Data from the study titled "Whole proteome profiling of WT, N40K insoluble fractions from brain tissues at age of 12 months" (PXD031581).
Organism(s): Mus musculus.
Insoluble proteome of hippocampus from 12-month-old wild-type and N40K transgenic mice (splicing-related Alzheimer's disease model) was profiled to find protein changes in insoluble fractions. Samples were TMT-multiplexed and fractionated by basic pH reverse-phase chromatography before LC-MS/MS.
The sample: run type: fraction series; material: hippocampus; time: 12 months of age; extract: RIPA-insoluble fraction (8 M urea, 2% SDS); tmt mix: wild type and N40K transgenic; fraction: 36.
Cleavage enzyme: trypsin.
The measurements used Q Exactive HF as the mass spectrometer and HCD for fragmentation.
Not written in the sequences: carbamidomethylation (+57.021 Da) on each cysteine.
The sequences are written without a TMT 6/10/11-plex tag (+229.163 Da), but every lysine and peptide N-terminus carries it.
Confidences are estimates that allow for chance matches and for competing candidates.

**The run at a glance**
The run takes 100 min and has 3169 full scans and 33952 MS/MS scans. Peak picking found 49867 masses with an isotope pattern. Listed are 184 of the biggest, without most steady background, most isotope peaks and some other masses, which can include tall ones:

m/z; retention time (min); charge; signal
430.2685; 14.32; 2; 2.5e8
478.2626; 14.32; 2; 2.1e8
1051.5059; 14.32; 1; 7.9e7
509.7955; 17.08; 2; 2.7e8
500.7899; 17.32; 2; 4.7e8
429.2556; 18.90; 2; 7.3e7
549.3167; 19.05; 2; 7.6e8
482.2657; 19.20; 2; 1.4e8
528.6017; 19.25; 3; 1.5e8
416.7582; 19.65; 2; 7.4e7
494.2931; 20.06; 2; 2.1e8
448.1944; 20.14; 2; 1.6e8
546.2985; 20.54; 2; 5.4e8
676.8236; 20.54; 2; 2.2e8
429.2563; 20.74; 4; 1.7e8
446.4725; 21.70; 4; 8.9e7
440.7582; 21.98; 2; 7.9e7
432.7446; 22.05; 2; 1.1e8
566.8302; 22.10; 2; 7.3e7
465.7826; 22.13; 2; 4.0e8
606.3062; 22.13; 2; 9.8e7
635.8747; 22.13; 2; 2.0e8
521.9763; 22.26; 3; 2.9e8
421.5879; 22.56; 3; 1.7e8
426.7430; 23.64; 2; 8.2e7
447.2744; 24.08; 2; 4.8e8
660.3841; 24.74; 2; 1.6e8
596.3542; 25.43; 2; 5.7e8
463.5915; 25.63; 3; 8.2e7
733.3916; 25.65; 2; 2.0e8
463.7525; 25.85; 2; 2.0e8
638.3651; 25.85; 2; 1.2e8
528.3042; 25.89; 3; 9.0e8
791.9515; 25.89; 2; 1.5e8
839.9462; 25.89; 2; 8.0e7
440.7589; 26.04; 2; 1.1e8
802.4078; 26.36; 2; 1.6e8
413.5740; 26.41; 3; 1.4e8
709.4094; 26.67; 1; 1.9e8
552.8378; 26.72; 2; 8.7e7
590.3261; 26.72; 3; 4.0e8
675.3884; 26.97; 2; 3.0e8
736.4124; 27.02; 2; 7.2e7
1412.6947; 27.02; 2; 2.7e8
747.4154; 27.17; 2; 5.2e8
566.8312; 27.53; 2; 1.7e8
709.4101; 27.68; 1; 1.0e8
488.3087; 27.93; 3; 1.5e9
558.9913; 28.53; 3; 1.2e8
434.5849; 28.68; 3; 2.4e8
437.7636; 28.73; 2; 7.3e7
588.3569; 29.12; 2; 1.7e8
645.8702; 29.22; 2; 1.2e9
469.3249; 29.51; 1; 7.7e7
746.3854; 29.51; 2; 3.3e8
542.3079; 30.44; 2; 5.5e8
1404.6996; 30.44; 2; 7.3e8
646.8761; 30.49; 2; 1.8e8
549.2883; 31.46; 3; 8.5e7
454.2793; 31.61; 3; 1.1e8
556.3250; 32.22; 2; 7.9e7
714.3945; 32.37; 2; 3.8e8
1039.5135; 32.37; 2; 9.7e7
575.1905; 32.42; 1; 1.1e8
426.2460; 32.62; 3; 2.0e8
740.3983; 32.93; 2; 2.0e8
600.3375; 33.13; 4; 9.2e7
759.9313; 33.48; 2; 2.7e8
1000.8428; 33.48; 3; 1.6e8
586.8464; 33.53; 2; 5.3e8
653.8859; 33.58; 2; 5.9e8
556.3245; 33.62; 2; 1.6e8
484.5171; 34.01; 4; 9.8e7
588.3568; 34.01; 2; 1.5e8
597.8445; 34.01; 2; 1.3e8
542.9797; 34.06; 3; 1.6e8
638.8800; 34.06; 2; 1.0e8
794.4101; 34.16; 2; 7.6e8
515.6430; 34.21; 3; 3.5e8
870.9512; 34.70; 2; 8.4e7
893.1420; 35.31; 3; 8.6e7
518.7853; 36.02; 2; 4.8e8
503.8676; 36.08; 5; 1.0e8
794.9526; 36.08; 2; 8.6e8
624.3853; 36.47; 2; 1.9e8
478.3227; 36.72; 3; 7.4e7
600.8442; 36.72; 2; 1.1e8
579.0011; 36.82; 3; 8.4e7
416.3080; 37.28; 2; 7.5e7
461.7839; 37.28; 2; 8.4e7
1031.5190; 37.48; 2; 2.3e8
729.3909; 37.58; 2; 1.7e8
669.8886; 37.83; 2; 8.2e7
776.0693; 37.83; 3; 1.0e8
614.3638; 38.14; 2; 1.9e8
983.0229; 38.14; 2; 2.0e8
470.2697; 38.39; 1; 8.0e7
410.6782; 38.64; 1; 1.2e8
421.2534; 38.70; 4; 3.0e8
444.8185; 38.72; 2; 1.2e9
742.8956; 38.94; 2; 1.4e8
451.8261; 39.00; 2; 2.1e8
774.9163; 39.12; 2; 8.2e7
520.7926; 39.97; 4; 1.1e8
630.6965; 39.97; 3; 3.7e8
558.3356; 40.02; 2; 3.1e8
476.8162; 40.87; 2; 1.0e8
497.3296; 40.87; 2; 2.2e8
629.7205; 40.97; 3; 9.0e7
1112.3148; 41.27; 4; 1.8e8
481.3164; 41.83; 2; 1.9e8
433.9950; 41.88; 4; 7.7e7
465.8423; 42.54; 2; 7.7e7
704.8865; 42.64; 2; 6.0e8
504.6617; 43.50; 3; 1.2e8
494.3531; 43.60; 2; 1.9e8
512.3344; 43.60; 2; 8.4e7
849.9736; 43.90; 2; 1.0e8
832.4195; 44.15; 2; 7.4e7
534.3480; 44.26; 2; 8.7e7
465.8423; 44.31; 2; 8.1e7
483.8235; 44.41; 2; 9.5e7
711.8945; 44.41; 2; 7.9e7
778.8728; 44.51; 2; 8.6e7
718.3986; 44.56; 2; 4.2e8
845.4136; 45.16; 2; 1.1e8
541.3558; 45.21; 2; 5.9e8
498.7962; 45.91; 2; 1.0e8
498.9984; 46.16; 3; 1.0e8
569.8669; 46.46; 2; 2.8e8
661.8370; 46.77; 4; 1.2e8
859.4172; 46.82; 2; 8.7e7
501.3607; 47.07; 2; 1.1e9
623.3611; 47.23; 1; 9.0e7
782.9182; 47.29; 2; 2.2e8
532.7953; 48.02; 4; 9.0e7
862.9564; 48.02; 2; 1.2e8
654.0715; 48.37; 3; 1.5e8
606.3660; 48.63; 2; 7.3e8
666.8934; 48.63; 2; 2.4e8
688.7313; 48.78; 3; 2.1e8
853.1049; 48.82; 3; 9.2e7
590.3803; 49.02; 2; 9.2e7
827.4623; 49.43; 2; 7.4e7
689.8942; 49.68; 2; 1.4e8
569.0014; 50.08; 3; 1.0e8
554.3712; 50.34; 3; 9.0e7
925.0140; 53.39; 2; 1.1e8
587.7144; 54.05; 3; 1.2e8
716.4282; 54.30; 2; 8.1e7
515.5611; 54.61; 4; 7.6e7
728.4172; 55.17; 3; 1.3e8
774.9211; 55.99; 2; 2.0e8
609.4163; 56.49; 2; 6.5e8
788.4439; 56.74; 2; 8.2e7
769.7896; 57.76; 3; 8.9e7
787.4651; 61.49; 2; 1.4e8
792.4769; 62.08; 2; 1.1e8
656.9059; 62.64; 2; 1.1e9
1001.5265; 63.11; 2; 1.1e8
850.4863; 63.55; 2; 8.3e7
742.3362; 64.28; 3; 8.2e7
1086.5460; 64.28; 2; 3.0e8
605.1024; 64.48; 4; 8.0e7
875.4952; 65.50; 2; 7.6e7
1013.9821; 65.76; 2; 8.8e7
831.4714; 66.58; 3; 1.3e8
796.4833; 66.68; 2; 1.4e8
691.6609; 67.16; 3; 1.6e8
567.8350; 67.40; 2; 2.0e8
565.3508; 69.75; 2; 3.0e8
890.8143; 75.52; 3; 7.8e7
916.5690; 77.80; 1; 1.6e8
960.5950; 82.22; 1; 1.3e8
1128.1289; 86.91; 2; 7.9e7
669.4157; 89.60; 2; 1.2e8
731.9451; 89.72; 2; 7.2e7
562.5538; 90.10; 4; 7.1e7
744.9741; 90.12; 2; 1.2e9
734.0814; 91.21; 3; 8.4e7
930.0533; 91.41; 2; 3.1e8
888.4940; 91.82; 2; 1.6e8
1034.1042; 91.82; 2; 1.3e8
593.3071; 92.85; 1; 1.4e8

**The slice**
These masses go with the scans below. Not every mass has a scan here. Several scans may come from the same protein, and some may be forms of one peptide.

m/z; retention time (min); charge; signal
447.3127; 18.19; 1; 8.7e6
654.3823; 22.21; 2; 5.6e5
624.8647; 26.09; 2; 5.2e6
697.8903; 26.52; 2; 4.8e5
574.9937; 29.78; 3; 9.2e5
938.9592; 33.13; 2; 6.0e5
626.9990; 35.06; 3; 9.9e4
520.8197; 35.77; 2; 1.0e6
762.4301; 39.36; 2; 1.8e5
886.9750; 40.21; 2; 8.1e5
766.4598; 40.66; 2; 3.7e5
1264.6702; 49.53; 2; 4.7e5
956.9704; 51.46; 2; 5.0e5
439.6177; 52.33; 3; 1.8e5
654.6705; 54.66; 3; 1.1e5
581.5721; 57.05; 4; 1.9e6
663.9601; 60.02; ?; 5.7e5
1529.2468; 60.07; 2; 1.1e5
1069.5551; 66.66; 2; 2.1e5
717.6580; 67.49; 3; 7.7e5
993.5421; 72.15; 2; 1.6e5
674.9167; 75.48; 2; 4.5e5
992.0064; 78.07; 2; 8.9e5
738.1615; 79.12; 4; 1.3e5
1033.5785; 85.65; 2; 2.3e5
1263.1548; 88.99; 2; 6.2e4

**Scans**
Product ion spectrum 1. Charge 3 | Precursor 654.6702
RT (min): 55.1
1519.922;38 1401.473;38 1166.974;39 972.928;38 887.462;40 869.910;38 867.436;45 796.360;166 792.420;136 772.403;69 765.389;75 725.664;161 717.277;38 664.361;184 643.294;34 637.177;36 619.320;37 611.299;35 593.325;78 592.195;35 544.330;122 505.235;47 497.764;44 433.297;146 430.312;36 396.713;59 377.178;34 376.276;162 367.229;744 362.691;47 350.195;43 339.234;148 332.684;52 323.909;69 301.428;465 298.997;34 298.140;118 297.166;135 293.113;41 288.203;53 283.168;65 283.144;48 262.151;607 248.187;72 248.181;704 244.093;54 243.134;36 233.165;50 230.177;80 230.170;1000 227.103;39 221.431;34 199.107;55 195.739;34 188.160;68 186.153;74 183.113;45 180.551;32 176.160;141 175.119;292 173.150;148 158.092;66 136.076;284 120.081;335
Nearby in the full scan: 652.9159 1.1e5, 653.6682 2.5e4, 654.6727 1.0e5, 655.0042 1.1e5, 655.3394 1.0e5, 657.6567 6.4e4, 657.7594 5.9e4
Peak annotations: 175.119 is y1, 262.151 is y2, 377.178 is y3, 505.235 is y4, 765.389 is y6, 367.229 is b1, 593.325 is b3, 297.166 is b3++, 664.361 is b4, 332.684 is b4++, 792.420 is b5, 396.713 is b5++, 158.092 is y1-NH3, 339.234 is a1, 298.140 is int. PEA, 120.081 is imm(F), 136.076 is imm(Y), 230.170 is cleaved tag
Match: HPEAQLEYFIQDSR
Estimated confidence: near certain, 99%
Protein: Malonate--CoA ligase ACSF3, mitochondrial (Acsf3, Q3URE1)

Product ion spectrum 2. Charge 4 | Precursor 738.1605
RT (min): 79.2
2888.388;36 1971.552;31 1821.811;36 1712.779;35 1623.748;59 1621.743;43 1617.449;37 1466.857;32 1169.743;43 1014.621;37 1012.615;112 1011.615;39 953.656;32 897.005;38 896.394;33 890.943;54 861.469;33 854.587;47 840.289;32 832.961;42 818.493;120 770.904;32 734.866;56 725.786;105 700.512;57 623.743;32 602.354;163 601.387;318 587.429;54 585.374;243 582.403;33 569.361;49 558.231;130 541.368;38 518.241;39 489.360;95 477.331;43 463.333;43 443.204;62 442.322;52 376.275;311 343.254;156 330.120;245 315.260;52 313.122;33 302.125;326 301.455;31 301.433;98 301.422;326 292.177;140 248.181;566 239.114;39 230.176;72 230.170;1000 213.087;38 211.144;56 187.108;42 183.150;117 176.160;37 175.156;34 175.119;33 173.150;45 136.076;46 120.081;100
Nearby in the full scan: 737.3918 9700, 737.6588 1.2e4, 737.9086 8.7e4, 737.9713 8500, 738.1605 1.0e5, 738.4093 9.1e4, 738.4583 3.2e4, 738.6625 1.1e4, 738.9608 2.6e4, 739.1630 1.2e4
Peak annotations: no assignments
Match: no confident match

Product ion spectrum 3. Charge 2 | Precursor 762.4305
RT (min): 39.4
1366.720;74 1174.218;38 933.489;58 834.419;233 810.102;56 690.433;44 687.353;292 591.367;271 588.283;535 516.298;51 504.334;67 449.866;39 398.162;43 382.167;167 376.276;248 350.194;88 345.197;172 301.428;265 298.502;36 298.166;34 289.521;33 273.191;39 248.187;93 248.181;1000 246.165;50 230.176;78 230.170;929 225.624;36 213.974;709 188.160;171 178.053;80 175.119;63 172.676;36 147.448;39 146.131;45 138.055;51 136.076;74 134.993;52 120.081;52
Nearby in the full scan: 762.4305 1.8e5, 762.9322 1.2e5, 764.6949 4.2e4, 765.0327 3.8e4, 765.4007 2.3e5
Peak annotations: 376.276 is y1, 504.334 is y2, 591.367 is y3, 690.433 is y4, 345.197 is b1, 588.283 is b3, 687.353 is b4, 834.419 is b5, 933.489 is b6, 120.081 is imm(F), 230.170 is cleaved tag
Match: DQN(deam)VFVSQK
Estimated confidence: likely, 75%
Not ruled out: DQ(deam)NVFVSQK (long shot, 25%)
Protein: Collagen alpha-3(VI) chain (Col6a3, E9PWQ3)

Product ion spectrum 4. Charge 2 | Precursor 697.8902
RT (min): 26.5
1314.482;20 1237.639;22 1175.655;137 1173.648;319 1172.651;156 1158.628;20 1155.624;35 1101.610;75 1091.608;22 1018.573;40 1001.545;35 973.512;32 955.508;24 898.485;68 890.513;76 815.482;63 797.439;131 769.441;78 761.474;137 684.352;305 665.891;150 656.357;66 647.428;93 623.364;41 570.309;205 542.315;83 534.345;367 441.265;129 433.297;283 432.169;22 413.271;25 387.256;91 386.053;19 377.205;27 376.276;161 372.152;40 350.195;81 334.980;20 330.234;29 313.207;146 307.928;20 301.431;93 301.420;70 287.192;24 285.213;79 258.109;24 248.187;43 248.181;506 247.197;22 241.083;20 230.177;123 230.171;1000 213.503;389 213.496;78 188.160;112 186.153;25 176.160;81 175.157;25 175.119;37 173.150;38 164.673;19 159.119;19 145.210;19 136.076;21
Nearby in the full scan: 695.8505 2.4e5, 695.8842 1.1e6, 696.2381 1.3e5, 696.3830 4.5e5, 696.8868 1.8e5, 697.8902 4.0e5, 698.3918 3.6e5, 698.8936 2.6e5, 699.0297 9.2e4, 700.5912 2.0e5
Peak annotations: 376.276 is y1, 433.297 is y2, 534.345 is y3, 647.428 is y4, 761.474 is y5, 890.513 is y6, 1018.573 is y7, 377.205 is b1, 1001.545 is y7-NH3, 441.265 is b2-CH4SO, 570.309 is b3-CH4SO, 684.352 is b4-CH4SO, 797.439 is b5-CH4SO, 898.485 is b6-CH4SO, 955.508 is b7-CH4SO, 665.891 is parent-CH4SO++, 230.171 is cleaved tag
Match: M(ox)QENITGK
Estimated confidence: near certain, 99%
Protein: Ribosomal L1 domain-containing protein 1 (Rsl1d1, Q8BVY0)

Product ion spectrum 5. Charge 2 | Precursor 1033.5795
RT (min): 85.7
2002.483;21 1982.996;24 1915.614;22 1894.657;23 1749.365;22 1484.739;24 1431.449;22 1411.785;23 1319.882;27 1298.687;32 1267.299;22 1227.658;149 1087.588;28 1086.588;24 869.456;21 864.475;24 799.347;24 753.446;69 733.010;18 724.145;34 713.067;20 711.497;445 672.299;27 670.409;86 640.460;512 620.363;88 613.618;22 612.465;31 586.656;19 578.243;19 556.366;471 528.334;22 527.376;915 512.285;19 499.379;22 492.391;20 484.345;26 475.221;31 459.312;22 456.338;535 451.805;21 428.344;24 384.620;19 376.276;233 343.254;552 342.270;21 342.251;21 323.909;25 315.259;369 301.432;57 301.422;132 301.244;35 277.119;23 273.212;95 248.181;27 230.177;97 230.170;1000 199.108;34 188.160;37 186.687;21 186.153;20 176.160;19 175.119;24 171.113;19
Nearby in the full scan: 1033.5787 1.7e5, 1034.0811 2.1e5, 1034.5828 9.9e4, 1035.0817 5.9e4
Peak annotations: 376.276 is y1, 620.363 is y3, 343.254 is b1, 456.338 is b2, 527.376 is b3, 640.460 is b4, 711.497 is b5, 459.312 is y2-CH4SO, 556.366 is y3-CH4SO, 670.409 is y4-CH4SO, 315.259 is a1, 428.344 is a2, 499.379 is a3, 612.465 is a4, 171.113 is int. PT-CO, 199.108 is int. PT, 277.119 is int. FE, 475.221 is int. PTFE, 230.170 is cleaved tag
Match: ILALAPTFEM(ox)NPM(ox)K
Estimated confidence: toss-up, 50%
Not ruled out: another sequence or form (toss-up, 50%)
Protein: Contactin-1 (Cntn1, P12960), if the peptide is right

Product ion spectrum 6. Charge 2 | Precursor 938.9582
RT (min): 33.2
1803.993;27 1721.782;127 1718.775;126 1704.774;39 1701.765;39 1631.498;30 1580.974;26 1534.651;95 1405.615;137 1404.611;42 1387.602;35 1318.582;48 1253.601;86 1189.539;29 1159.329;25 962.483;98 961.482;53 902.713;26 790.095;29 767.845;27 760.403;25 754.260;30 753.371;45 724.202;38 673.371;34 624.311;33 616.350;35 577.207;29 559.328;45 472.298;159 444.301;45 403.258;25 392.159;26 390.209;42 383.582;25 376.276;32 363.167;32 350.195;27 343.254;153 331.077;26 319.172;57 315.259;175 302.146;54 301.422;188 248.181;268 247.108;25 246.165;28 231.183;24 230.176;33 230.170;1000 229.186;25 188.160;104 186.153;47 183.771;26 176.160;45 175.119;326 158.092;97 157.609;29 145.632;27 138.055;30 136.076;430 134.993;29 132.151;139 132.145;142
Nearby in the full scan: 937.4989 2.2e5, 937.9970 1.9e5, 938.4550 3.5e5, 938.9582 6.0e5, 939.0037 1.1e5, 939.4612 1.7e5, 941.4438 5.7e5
Peak annotations: no assignments
Match: unidentified

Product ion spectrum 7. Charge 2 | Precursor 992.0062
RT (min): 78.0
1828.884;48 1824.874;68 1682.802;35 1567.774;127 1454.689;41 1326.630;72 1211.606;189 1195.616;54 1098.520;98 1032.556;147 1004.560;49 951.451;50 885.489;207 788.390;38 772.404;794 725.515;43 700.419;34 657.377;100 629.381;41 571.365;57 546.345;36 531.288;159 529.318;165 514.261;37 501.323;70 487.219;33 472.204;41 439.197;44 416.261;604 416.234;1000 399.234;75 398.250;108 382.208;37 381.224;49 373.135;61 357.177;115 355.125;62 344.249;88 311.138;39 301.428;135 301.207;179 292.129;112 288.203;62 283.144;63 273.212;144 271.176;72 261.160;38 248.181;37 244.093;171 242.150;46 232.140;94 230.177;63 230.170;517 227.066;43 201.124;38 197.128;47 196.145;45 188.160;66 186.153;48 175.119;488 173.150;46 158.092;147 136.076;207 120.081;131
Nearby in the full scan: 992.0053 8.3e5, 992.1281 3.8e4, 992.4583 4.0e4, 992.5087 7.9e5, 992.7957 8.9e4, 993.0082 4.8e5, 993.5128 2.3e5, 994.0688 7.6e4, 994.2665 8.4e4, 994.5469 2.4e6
Peak annotations: 175.119 is y1, 288.203 is y2, 416.261 is y3, 531.288 is y4, 788.390 is y6, 951.451 is y7, 1098.520 is y8, 1211.606 is y9, 1326.630 is y10, 1454.689 is y11, 1682.802 is y13, 301.207 is b1, 416.234 is b2, 529.318 is b3, 657.377 is b4, 772.404 is b5, 885.489 is b6, 1032.556 is b7, 1195.616 is b8, 158.092 is y1-NH3, 271.176 is y2-NH3, 398.250 is y3-H2O, 399.234 is y3-NH3, 514.261 is y4-NH3, 273.212 is a1, 501.323 is a3, 629.381 is a4, 1004.560 is a7, 242.150 is int. IQ, 244.093 is int. QD, 261.160 is int. IF, 283.144 is int. FY-CO, 292.129 is int. YQ, 311.138 is int. FY, 355.125 is int. QED-H2O, 357.177 is int. DIQ, 373.135 is int. QED, 439.197 is int. FYQ, 472.204 is int. DIQD, 120.081 is imm(F), 136.076 is imm(Y), 230.170 is cleaved tag
Match: ADIQDIFYQEDQIR
Estimated confidence: near certain, 99%
Protein: Small ribosomal subunit protein mS23 (Mrps23, Q8VE22)

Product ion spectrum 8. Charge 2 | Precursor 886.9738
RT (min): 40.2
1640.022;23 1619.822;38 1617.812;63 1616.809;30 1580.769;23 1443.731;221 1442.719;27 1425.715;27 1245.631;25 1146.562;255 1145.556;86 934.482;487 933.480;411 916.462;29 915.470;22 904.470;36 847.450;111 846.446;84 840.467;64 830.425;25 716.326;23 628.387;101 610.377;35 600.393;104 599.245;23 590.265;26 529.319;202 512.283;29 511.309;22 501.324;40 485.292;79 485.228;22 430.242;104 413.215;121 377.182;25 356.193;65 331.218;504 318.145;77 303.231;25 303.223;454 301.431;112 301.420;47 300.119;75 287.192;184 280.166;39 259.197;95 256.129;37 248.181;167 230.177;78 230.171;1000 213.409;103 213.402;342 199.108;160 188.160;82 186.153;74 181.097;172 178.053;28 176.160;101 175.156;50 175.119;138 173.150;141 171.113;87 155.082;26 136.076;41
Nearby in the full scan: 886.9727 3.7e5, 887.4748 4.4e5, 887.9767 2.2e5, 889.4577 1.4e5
Peak annotations: 175.119 is y1, 430.242 is y4, 846.446 is y8, 933.480 is y9, 1145.556 is y11, 1442.719 is y14, 331.218 is b1, 529.319 is b3, 628.387 is b4, 840.467 is b6, 356.193 is y3-NH3, 413.215 is y4-NH3, 512.283 is y5-NH3, 915.470 is y9-H2O, 511.309 is b3-H2O, 610.377 is b4-H2O, 303.223 is a1, 501.324 is a3, 600.393 is a4, 256.129 is int. GPT, 300.119 is int. PDS, 318.145 is int. PGY, 377.182 is int. GYVG, 136.076 is imm(Y), 230.171 is cleaved tag, 934.482 is y9 isotope
Match: TPTVPDSPGYVGPTR
Estimated confidence: near certain, 99%
Protein: Protein MTSS 2 (Mtss2, Q6P9S0)

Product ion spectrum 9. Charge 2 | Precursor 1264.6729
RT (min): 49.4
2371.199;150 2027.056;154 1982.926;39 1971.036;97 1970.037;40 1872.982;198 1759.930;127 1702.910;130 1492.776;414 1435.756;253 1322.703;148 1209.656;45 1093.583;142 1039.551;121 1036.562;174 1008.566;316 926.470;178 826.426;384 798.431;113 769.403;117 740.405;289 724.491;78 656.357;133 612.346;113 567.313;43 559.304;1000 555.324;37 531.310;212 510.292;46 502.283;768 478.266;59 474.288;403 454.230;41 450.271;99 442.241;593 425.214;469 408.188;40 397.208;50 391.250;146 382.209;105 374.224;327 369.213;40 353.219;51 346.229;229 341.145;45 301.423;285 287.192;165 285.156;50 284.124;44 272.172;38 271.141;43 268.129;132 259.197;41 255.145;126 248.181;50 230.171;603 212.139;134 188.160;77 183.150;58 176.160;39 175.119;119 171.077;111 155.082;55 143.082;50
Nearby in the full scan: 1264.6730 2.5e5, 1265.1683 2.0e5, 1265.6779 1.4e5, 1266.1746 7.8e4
Peak annotations: 175.119 is y1, 272.172 is y2, 442.241 is y4, 555.324 is y5, 612.346 is y6, 740.405 is y7, 926.470 is y9, 1039.551 is y10, 1209.656 is y12, 1322.703 is y13, 1435.756 is y14, 1492.776 is y15, 1702.910 is y17, 1759.930 is y18, 1872.982 is y19, 1970.037 is y20, 2027.056 is y21, 287.192 is b1, 374.224 is b2, 502.283 is b3, 559.304 is b4, 656.357 is b5, 769.403 is b6, 826.426 is b7, 1036.562 is b9, 1093.583 is b10, 255.145 is y2-NH3, 425.214 is y4-NH3, 259.197 is a1, 346.229 is a2, 474.288 is a3, 531.310 is a4, 798.431 is a7, 1008.566 is a9, 143.082 is int. P(ox)G-CO, 155.082 is int. GP, 171.077 is int. P(ox)G, 268.129 is int. GPP(ox), 284.124 is int. GP(ox)P(ox), 341.145 is int. GP(ox)P(ox)G, 397.208 is int. IGP(ox)P(ox), 478.266 is int. PP(ox)GPI, 510.292 is int. P(ox)P(ox)GLI, 567.313 is int. P(ox)P(ox)GLIG, 230.171 is cleaved tag
Match: GSQGPP(ox)GPIGP(ox)P(ox)GLIGEQGIP(ox)GPR
Estimated confidence: likely, 75%
Not ruled out: another sequence or form (long shot, 25%)
Protein: Collagen alpha-3(VI) chain (Col6a3, E9PWQ3), if the peptide is right

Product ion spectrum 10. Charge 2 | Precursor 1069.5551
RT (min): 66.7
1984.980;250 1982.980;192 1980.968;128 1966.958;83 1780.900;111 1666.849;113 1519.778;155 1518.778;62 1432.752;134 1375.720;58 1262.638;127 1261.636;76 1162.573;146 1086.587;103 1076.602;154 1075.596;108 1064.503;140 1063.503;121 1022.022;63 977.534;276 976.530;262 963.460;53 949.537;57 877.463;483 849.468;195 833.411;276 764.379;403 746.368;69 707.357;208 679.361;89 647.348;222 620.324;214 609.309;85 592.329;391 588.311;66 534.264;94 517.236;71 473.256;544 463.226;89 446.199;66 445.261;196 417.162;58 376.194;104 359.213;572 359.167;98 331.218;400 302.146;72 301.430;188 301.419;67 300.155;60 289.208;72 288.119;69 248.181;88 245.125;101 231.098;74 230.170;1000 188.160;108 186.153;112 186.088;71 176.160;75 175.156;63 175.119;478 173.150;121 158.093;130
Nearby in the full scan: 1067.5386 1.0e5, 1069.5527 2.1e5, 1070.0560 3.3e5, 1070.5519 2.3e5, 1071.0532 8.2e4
Peak annotations: 175.119 is y1, 376.194 is y4, 463.226 is y5, 534.264 is y6, 647.348 is y7, 833.411 is y9, 1063.503 is y11, 1162.573 is y12, 1261.636 is y13, 1518.778 is y16, 359.213 is b1, 473.256 is b2, 620.324 is b3, 707.357 is b4, 764.379 is b5, 877.463 is b6, 976.530 is b7, 1075.596 is b8, 158.093 is y1-NH3, 245.125 is y2-NH3, 302.146 is y3-NH3, 359.167 is y4-NH3, 446.199 is y5-NH3, 517.236 is y6-NH3, 746.368 is b5-H2O, 331.218 is a1, 445.261 is a2, 592.329 is a3, 679.361 is a4, 849.468 is a6, 231.098 is int. TE, 288.119 is int. TEG, 300.155 is int. GEL, 417.162 is int. TEGE, 230.170 is cleaved tag, 977.534 is b7 isotope, 1064.503 is y11 isotope
Match: ENFSGLVVTEGELASGGSR
Estimated confidence: near certain, 99%
Protein: Tau-tubulin kinase 2 (Ttbk2, Q3UVR3)

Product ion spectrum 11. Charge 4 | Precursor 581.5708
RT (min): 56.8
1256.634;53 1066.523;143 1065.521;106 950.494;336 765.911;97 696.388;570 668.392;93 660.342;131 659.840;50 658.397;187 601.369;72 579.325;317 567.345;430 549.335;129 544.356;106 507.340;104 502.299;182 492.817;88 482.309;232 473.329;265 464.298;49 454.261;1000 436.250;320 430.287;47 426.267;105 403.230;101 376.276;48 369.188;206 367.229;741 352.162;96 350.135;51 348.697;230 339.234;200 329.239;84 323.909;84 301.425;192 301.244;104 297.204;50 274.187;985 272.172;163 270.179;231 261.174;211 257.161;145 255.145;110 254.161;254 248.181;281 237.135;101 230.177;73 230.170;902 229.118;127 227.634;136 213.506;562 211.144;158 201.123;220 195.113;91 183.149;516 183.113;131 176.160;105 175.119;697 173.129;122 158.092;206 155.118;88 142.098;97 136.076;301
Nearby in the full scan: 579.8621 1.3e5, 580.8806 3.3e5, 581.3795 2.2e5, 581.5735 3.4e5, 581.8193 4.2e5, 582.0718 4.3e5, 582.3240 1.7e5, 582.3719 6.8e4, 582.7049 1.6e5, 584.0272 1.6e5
Peak annotations: 175.119 is y1, 274.187 is y2, 403.230 is y3, 502.299 is y4, 601.369 is y5, 950.494 is y8, 1065.521 is y9, 659.840 is y11++, 367.229 is b1, 454.261 is b2, 227.634 is b2++, 567.345 is b3, 696.388 is b4, 348.697 is b4++, 158.092 is y1-NH3, 257.161 is y2-NH3, 436.250 is b2-H2O, 549.335 is b3-H2O, 339.234 is a1, 426.267 is a2, 668.392 is a4, 173.129 is int. SI-CO, 183.113 is int. SI-H2O, 183.149 is int. PI-CO, 201.123 is int. SI, 211.144 is int. PI, 229.118 is int. EV, 254.161 is int. PR, 350.135 is int. GEY, 369.188 is int. PRD, 464.298 is int. PIPR, 579.325 is int. PIPRD, 136.076 is imm(Y), 230.170 is cleaved tag
Match: HSIEVPIPRDGEYVVEVR
Estimated confidence: near certain, 99%
Protein: Contactin-1 (Cntn1, P12960)

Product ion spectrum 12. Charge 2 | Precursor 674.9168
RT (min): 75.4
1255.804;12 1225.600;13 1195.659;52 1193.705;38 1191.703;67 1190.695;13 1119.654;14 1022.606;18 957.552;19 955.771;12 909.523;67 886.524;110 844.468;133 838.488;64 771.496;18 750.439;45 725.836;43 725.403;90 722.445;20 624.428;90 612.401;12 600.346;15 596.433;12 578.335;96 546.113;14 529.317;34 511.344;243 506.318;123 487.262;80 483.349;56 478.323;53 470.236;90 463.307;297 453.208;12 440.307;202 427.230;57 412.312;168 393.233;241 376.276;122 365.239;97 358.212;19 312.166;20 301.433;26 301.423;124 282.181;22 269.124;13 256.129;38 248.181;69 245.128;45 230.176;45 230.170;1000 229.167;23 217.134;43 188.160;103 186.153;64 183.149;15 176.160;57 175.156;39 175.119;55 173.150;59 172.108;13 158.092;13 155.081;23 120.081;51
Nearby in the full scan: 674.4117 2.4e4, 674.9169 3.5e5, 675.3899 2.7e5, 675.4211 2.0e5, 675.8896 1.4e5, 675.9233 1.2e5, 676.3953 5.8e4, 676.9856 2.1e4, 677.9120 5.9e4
Peak annotations: 376.276 is y1, 463.307 is y2, 578.335 is y3, 725.403 is y4, 838.488 is y5, 909.523 is y6, 1022.606 is y7, 440.307 is b2, 511.344 is b3, 624.428 is b4, 771.496 is b5, 886.524 is b6, 412.312 is a2, 483.349 is a3, 596.433 is a4, 120.081 is imm(F), 230.170 is cleaved tag
Match: PLALFDSK
Estimated confidence: near certain, 99%
Protein: Rab3 GTPase-activating protein non-catalytic subunit (Rab3gap2, Q8BMG7)

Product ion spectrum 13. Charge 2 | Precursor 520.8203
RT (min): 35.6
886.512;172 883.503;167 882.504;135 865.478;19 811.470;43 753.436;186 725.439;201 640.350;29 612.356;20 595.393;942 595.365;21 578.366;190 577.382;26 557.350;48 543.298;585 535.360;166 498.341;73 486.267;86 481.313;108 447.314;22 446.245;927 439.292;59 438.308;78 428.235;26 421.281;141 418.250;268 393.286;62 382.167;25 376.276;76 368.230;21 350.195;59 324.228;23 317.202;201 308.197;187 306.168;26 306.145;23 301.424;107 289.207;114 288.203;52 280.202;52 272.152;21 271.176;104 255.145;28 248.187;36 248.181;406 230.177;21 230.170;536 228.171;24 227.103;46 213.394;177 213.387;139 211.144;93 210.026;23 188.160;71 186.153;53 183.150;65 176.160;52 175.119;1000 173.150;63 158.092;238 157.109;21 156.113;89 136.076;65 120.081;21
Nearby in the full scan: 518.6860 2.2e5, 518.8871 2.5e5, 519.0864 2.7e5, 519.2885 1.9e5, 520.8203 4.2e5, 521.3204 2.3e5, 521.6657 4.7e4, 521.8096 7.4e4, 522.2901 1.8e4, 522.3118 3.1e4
Peak annotations: 175.119 is y1, 288.203 is y2, 498.341 is y4, 595.393 is y5, 317.202 is b1, 446.245 is b2, 543.298 is b3, 640.350 is b4, 753.436 is b5, 157.109 is y1-H2O, 158.092 is y1-NH3, 271.176 is y2-NH3, 481.313 is y4-NH3, 578.366 is y5-NH3, 428.235 is b2-H2O, 289.207 is a1, 418.250 is a2, 612.356 is a4, 725.439 is a5, 183.150 is int. PL-CO, 211.144 is int. PL, 227.103 is int. EP, 308.197 is int. PPL, 324.228 is int. PLL, 421.281 is int. PPLL, 230.170 is cleaved tag
Match: SEPPLLR
Estimated confidence: near certain, 99%
Protein: Uridine-cytidine kinase-like 1 (Uckl1, Q91YL3)

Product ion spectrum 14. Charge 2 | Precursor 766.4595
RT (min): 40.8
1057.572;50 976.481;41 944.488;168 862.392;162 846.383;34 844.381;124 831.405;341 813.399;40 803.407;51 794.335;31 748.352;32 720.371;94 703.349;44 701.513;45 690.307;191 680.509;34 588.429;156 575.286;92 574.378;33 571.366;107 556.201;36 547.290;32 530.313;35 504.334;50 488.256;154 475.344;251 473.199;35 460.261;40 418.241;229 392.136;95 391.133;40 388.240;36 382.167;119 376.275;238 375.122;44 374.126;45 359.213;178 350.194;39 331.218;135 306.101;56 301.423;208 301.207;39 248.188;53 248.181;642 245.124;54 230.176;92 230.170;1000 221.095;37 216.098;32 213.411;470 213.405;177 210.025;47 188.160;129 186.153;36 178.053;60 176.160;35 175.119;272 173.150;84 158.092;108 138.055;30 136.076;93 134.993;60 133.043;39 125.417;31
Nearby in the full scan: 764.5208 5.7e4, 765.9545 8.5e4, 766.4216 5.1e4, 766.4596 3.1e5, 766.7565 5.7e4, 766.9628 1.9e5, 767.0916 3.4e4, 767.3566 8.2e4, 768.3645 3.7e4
Peak annotations: 376.275 is y1, 475.344 is y2, 588.429 is y3, 701.513 is y4, 359.213 is b1, 488.256 is b2, 575.286 is b3, 703.349 is b4, 831.405 is b5, 944.488 is b6, 1057.572 is b7, 813.399 is b5-H2O, 331.218 is a1, 460.261 is a2, 547.290 is a3, 803.407 is a5, 473.199 is int. ESQQ, 230.170 is cleaved tag
Match: EESQQLIVK
Estimated confidence: near certain, 99%
Protein: EF-hand calcium-binding domain-containing protein 6 (Efcab6, Q6P1E8)

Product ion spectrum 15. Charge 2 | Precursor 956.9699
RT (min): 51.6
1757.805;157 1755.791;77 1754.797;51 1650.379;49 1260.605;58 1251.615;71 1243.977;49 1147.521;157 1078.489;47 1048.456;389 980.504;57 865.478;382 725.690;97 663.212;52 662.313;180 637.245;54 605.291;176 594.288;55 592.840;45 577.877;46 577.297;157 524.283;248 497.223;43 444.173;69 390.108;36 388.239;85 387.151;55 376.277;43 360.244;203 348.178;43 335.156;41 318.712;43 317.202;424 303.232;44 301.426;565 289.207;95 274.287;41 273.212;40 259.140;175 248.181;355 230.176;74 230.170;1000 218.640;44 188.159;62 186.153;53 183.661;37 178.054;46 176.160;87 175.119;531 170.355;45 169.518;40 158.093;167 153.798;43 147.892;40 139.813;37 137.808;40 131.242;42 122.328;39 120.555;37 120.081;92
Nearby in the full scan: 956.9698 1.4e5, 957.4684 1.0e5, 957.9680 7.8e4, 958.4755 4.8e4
Peak annotations: 175.119 is y1, 524.283 is y4, 865.478 is y7, 980.504 is y8, 1251.615 is y11, 317.202 is b1, 388.239 is b2, 605.291 is b4, 662.313 is b5, 1048.456 is b9, 1147.521 is b10, 1260.605 is b11, 158.093 is y1-NH3, 259.140 is y2-NH3, 289.207 is a1, 360.244 is a2, 577.297 is a4, 387.151 is int. PSSD, 120.081 is imm(F), 230.170 is cleaved tag
Match: SAGCGPSSDVIETFTR
Estimated confidence: near certain, 99%
Protein: Contactin-1 (Cntn1, P12960)

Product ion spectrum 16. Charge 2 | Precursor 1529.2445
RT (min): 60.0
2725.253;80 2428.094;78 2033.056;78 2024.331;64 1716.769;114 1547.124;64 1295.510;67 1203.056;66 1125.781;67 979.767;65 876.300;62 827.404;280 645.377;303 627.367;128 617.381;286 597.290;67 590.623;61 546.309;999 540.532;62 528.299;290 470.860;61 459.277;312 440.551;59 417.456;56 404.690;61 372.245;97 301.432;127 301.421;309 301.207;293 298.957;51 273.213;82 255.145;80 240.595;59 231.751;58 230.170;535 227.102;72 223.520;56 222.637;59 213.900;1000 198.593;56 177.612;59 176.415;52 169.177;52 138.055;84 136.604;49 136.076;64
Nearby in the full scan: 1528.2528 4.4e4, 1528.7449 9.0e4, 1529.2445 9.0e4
Peak annotations: 827.404 is y6, 301.207 is b1, 372.245 is b2, 459.277 is b3, 546.309 is b4, 645.377 is b5, 255.145 is y2-NH3, 528.299 is b4-H2O, 627.367 is b5-H2O, 273.213 is a1, 617.381 is a5, 227.102 is int. PE, 597.290 is int. PETPTA, 136.076 is imm(Y), 230.170 is cleaved tag
Match: AASSVPETPTAVPAASSSSWDTYYQPR via the M+2 peak
Estimated confidence: toss-up, 60%
Not ruled out: another sequence or form (toss-up, 40%)
Protein: Phosphatidylserine lipase ABHD16A (Abhd16a, Q9Z1Q2), if the peptide is right

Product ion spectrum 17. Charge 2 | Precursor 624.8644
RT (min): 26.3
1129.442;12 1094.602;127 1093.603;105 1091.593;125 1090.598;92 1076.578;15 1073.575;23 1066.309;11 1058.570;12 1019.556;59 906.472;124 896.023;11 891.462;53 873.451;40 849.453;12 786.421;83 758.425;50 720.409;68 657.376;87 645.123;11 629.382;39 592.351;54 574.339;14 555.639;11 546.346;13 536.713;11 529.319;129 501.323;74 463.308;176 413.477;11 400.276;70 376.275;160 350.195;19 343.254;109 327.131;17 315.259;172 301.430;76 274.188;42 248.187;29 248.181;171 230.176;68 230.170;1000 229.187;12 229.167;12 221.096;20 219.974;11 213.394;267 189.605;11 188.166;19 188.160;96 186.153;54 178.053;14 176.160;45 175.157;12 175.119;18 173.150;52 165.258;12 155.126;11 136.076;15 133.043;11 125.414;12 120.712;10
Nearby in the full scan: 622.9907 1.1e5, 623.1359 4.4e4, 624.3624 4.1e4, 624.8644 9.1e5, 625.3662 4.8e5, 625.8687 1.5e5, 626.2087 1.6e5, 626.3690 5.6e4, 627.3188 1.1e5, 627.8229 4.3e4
Peak annotations: 376.275 is y1, 463.308 is y2, 592.351 is y3, 720.409 is y4, 849.453 is y5, 906.472 is y6, 343.254 is b1, 400.276 is b2, 529.319 is b3, 657.376 is b4, 786.421 is b5, 873.451 is b6, 574.339 is y3-H2O, 315.259 is a1, 501.323 is a3, 629.382 is a4, 758.425 is a5, 230.170 is cleaved tag
Match: LGEQESK
Estimated confidence: near certain, 99%
Protein: Importin subunit alpha-7 (Kpna6, O35345)

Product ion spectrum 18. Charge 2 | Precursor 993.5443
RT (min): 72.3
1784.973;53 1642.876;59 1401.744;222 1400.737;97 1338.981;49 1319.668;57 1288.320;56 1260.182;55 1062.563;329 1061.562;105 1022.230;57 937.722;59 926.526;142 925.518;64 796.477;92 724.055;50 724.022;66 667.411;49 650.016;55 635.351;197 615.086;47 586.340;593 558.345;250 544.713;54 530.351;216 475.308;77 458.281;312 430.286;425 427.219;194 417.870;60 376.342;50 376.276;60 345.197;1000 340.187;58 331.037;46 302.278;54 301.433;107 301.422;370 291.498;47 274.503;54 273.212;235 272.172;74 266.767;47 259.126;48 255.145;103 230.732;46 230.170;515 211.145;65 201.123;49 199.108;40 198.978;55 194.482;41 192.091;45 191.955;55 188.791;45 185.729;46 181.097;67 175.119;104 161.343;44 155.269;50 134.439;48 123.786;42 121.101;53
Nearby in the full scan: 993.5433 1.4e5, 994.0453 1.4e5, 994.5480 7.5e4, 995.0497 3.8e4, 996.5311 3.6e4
Peak annotations: 175.119 is y1, 272.172 is y2, 635.351 is y5, 1061.562 is y9, 1400.737 is y12, 345.197 is b1, 458.281 is b2, 586.340 is b3, 796.477 is b5, 925.518 is b6, 255.145 is y2-NH3, 430.286 is a2, 558.345 is a3, 181.097 is int. PT-H2O, 199.108 is int. PT, 201.123 is int. TV, 211.145 is int. PL, 340.187 is int. PLE, 427.219 is int. EPTV, 230.170 is cleaved tag
Match: DLQPLEPTVELYSPR
Estimated confidence: near certain, 99%
Protein: Tau-tubulin kinase 2 (Ttbk2, Q3UVR3)

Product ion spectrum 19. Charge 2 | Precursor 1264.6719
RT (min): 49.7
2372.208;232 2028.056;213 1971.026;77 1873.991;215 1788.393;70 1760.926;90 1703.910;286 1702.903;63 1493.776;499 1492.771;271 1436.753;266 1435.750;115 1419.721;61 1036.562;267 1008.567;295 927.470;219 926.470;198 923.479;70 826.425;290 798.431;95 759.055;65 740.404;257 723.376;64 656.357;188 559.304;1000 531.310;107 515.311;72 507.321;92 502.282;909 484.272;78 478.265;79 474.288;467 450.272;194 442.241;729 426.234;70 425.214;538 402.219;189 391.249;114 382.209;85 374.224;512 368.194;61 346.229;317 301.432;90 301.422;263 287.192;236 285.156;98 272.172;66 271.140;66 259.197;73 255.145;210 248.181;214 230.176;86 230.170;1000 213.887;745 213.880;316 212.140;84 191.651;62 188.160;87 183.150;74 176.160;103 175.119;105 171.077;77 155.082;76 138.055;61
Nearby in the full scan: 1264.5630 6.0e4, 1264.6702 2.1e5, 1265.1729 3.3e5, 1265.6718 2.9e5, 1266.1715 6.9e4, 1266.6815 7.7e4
Peak annotations: 175.119 is y1, 272.172 is y2, 442.241 is y4, 740.404 is y7, 926.470 is y9, 1435.750 is y14, 1492.771 is y15, 1702.903 is y17, 287.192 is b1, 374.224 is b2, 502.282 is b3, 559.304 is b4, 656.357 is b5, 826.425 is b7, 923.479 is b8, 1036.562 is b9, 255.145 is y2-NH3, 425.214 is y4-NH3, 723.376 is y7-NH3, 484.272 is b3-H2O, 259.197 is a1, 346.229 is a2, 474.288 is a3, 531.310 is a4, 798.431 is a7, 1008.567 is a9, 155.082 is int. GP, 171.077 is int. P(ox)G, 478.265 is int. PP(ox)GPI, 230.170 is cleaved tag, 927.470 is y9 isotope
Match: GSQGPP(ox)GPIGP(ox)P(ox)GLIGEQGIP(ox)GPR
Estimated confidence: likely, 75%
Not ruled out: another sequence or form (long shot, 25%)
Protein: Collagen alpha-3(VI) chain (Col6a3, E9PWQ3), if the peptide is right

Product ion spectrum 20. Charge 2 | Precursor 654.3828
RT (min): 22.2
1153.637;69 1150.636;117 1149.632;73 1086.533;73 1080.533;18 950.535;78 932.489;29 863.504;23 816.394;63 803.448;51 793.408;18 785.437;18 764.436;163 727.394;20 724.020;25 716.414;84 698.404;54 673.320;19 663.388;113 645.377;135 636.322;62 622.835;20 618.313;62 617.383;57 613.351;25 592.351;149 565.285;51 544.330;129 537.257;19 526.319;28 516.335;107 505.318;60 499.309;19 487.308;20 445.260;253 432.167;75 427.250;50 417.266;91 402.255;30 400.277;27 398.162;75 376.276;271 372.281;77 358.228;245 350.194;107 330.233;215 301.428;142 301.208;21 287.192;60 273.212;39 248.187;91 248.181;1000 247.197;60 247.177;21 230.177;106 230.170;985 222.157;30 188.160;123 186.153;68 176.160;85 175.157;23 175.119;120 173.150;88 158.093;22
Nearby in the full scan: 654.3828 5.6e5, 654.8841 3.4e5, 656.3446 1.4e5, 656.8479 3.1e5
Peak annotations: 376.276 is y1, 505.318 is y2, 592.351 is y3, 663.388 is y4, 764.436 is y5, 863.504 is y6, 950.535 is y7, 358.228 is b1, 445.260 is b2, 544.330 is b3, 645.377 is b4, 716.414 is b5, 803.448 is b6, 932.489 is b7, 487.308 is y2-H2O, 427.250 is b2-H2O, 526.319 is b3-H2O, 698.404 is b5-H2O, 785.437 is b6-H2O, 330.233 is a1, 417.266 is a2, 516.335 is a3, 617.383 is a4, 230.170 is cleaved tag
Match: QSVTASEK
Estimated confidence: near certain, 99%
Protein: Tumor necrosis factor alpha-induced protein 3 (Tnfaip3, Q60769)

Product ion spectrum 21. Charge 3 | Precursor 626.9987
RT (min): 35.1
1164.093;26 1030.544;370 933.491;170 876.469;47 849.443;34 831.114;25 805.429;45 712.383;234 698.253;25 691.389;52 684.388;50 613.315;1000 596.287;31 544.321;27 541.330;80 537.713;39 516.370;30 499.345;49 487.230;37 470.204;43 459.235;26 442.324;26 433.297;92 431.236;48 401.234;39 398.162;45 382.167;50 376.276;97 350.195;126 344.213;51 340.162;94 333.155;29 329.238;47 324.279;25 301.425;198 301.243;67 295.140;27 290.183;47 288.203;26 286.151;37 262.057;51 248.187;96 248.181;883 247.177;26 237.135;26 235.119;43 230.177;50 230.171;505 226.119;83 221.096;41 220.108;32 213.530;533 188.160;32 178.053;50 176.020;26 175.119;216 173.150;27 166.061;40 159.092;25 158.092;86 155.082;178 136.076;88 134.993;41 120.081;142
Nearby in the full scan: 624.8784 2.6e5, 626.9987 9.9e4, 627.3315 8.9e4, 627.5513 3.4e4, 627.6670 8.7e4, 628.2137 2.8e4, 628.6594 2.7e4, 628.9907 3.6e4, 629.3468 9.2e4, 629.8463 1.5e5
Peak annotations: 175.119 is y1, 431.236 is y3, 544.321 is y4, 691.389 is y5, 805.429 is y6, 876.469 is y7, 933.491 is y8, 1030.544 is y9, 344.213 is b1, 401.234 is b2, 613.315 is b4, 712.383 is b5, 849.443 is b6, 158.092 is y1-NH3, 286.151 is y2-NH3, 596.287 is b4-NH3, 684.388 is a5, 226.119 is int. PGA, 333.155 is int. ANF, 340.162 is int. PGAN, 487.230 is int. PGANF, 120.081 is imm(F), 230.171 is cleaved tag
Match: NGPDVHPGANFIQQR
Estimated confidence: near certain, 99%
Protein: DNA-directed RNA polymerase subunit (Polr3a, B2RXC6)

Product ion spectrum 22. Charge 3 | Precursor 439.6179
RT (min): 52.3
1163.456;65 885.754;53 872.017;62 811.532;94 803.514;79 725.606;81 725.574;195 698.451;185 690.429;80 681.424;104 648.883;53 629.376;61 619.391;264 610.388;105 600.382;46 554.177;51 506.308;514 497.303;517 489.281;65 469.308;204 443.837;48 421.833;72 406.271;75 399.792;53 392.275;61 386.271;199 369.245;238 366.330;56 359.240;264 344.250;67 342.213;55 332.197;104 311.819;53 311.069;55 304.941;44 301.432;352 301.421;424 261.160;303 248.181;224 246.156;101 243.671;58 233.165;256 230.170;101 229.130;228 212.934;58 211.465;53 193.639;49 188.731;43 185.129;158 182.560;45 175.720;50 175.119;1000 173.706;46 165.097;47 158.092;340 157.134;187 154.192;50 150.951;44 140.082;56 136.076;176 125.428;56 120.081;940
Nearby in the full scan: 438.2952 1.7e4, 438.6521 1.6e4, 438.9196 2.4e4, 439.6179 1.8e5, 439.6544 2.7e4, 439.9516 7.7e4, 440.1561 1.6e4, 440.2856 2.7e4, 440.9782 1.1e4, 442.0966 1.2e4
Peak annotations: 175.119 is y1, 246.156 is y2, 359.240 is y3, 506.308 is y4, 619.391 is y5, 690.429 is y6, 803.514 is y7, 386.271 is b1, 193.639 is b1++, 698.451 is b4, 811.532 is b5, 406.271 is b5++, 158.092 is y1-NH3, 229.130 is y2-NH3, 342.213 is y3-NH3, 489.281 is y4-NH3, 497.303 is b2-NH3, 610.388 is b3-NH3, 681.424 is b4-NH3, 157.134 is int. LA-CO, 185.129 is int. LA, 233.165 is int. LF-CO, 261.160 is int. LF, 332.197 is int. ALF, 120.081 is imm(F), 230.170 is cleaved tag
Match: RQLALFLAR
Estimated confidence: near certain, 99%
Protein: Phosphatidylserine lipase ABHD16A (Abhd16a, Q9Z1Q2) (or a close relative)

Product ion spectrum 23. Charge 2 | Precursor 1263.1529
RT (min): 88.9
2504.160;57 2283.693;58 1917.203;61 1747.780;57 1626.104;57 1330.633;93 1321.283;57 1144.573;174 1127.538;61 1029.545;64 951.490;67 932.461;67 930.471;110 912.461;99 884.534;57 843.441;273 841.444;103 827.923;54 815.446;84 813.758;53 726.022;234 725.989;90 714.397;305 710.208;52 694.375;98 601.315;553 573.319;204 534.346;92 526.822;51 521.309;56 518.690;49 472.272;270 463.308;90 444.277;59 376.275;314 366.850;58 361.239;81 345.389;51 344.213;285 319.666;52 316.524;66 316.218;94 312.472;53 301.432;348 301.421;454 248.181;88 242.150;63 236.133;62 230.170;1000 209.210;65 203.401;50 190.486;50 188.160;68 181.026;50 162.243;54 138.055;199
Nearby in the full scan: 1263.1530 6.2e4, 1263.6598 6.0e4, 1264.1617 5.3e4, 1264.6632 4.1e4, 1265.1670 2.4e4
Peak annotations: 376.275 is y1, 463.308 is y2, 534.346 is y3, 694.375 is y4, 841.444 is y5, 344.213 is b1, 472.272 is b2, 601.315 is b3, 714.397 is b4, 843.441 is b5, 930.471 is b6, 1029.545 is b7, 1144.573 is b8, 1330.633 is b10, 951.490 is y6-H2O, 912.461 is b6-H2O, 1127.538 is b8-NH3, 316.218 is a1, 444.277 is a2, 573.319 is a3, 815.446 is a5, 242.150 is int. LQ, 230.170 is cleaved tag
Match: NQELESVDEGLLQFCASK
Estimated confidence: near certain, 99%
Protein: Rab3 GTPase-activating protein non-catalytic subunit (Rab3gap2, Q8BMG7)

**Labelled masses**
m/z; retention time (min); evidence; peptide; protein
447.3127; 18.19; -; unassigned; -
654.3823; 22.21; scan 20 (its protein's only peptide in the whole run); QSVTASEK; Tnfaip3 (rests on one peptide)
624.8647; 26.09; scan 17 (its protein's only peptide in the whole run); LGEQESK; Kpna6 (rests on one peptide)
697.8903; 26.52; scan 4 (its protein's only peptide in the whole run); M(ox)QENITGK; Rsl1d1 (rests on one peptide)
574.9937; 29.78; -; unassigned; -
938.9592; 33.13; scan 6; unassigned; -
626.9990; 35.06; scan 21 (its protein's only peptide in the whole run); NGPDVHPGANFIQQR; Polr3a (rests on one peptide)
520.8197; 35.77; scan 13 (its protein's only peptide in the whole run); SEPPLLR; Uckl1 (rests on one peptide)
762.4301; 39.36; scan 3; DQN(deam)VFVSQK (site uncertain); Col6a3
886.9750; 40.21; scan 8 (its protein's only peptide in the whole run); TPTVPDSPGYVGPTR; Mtss2 (rests on one peptide)
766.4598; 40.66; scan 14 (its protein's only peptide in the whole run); EESQQLIVK; Efcab6 (rests on one peptide)
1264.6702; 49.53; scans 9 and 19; GSQGPP(ox)GPIGP(ox)P(ox)GLIGEQGIP(ox)GPR (uncertain); Col6a3, if the peptide is right
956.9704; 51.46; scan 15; SAGCGPSSDVIETFTR; Cntn1
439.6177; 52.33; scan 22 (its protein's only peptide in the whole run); RQLALFLAR; Abhd16a (or a close relative) (rests on one peptide)
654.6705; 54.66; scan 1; HPEAQLEYFIQDSR; Acsf3
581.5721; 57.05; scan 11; HSIEVPIPRDGEYVVEVR; Cntn1
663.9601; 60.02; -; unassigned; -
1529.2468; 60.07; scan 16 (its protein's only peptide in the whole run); AASSVPETPTAVPAASSSSWDTYYQPR via the M+2 peak (uncertain); Abhd16a, if the peptide is right (rests on one peptide)
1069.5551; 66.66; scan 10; ENFSGLVVTEGELASGGSR; Ttbk2
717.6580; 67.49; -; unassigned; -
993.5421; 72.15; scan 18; DLQPLEPTVELYSPR; Ttbk2
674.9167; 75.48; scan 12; PLALFDSK; Rab3gap2
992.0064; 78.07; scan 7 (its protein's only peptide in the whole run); ADIQDIFYQEDQIR; Mrps23 (rests on one peptide)
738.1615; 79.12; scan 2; unassigned; -
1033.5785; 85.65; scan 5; ILALAPTFEM(ox)NPM(ox)K (only a guess); Cntn1, if the peptide is right
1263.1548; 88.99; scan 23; NQELESVDEGLLQFCASK; Rab3gap2

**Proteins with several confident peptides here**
- Scans 10 and 18: 2 peptides of Tau-tubulin kinase 2 (Ttbk2, Q3UVR3). These scans cover residues 694-727 of its 1243 residues.
- Scans 11 and 15: 2 peptides of Contactin-1 (Cntn1, P12960). These scans cover residues 888-903 and 962-979 of its 1020 residues. Scan 5 may belong here too.
- Scans 12 and 23: 2 peptides of Rab3 GTPase-activating protein non-catalytic subunit (Rab3gap2, Q8BMG7). These scans cover residues 620-637 and 1156-1163 of its 1366 residues.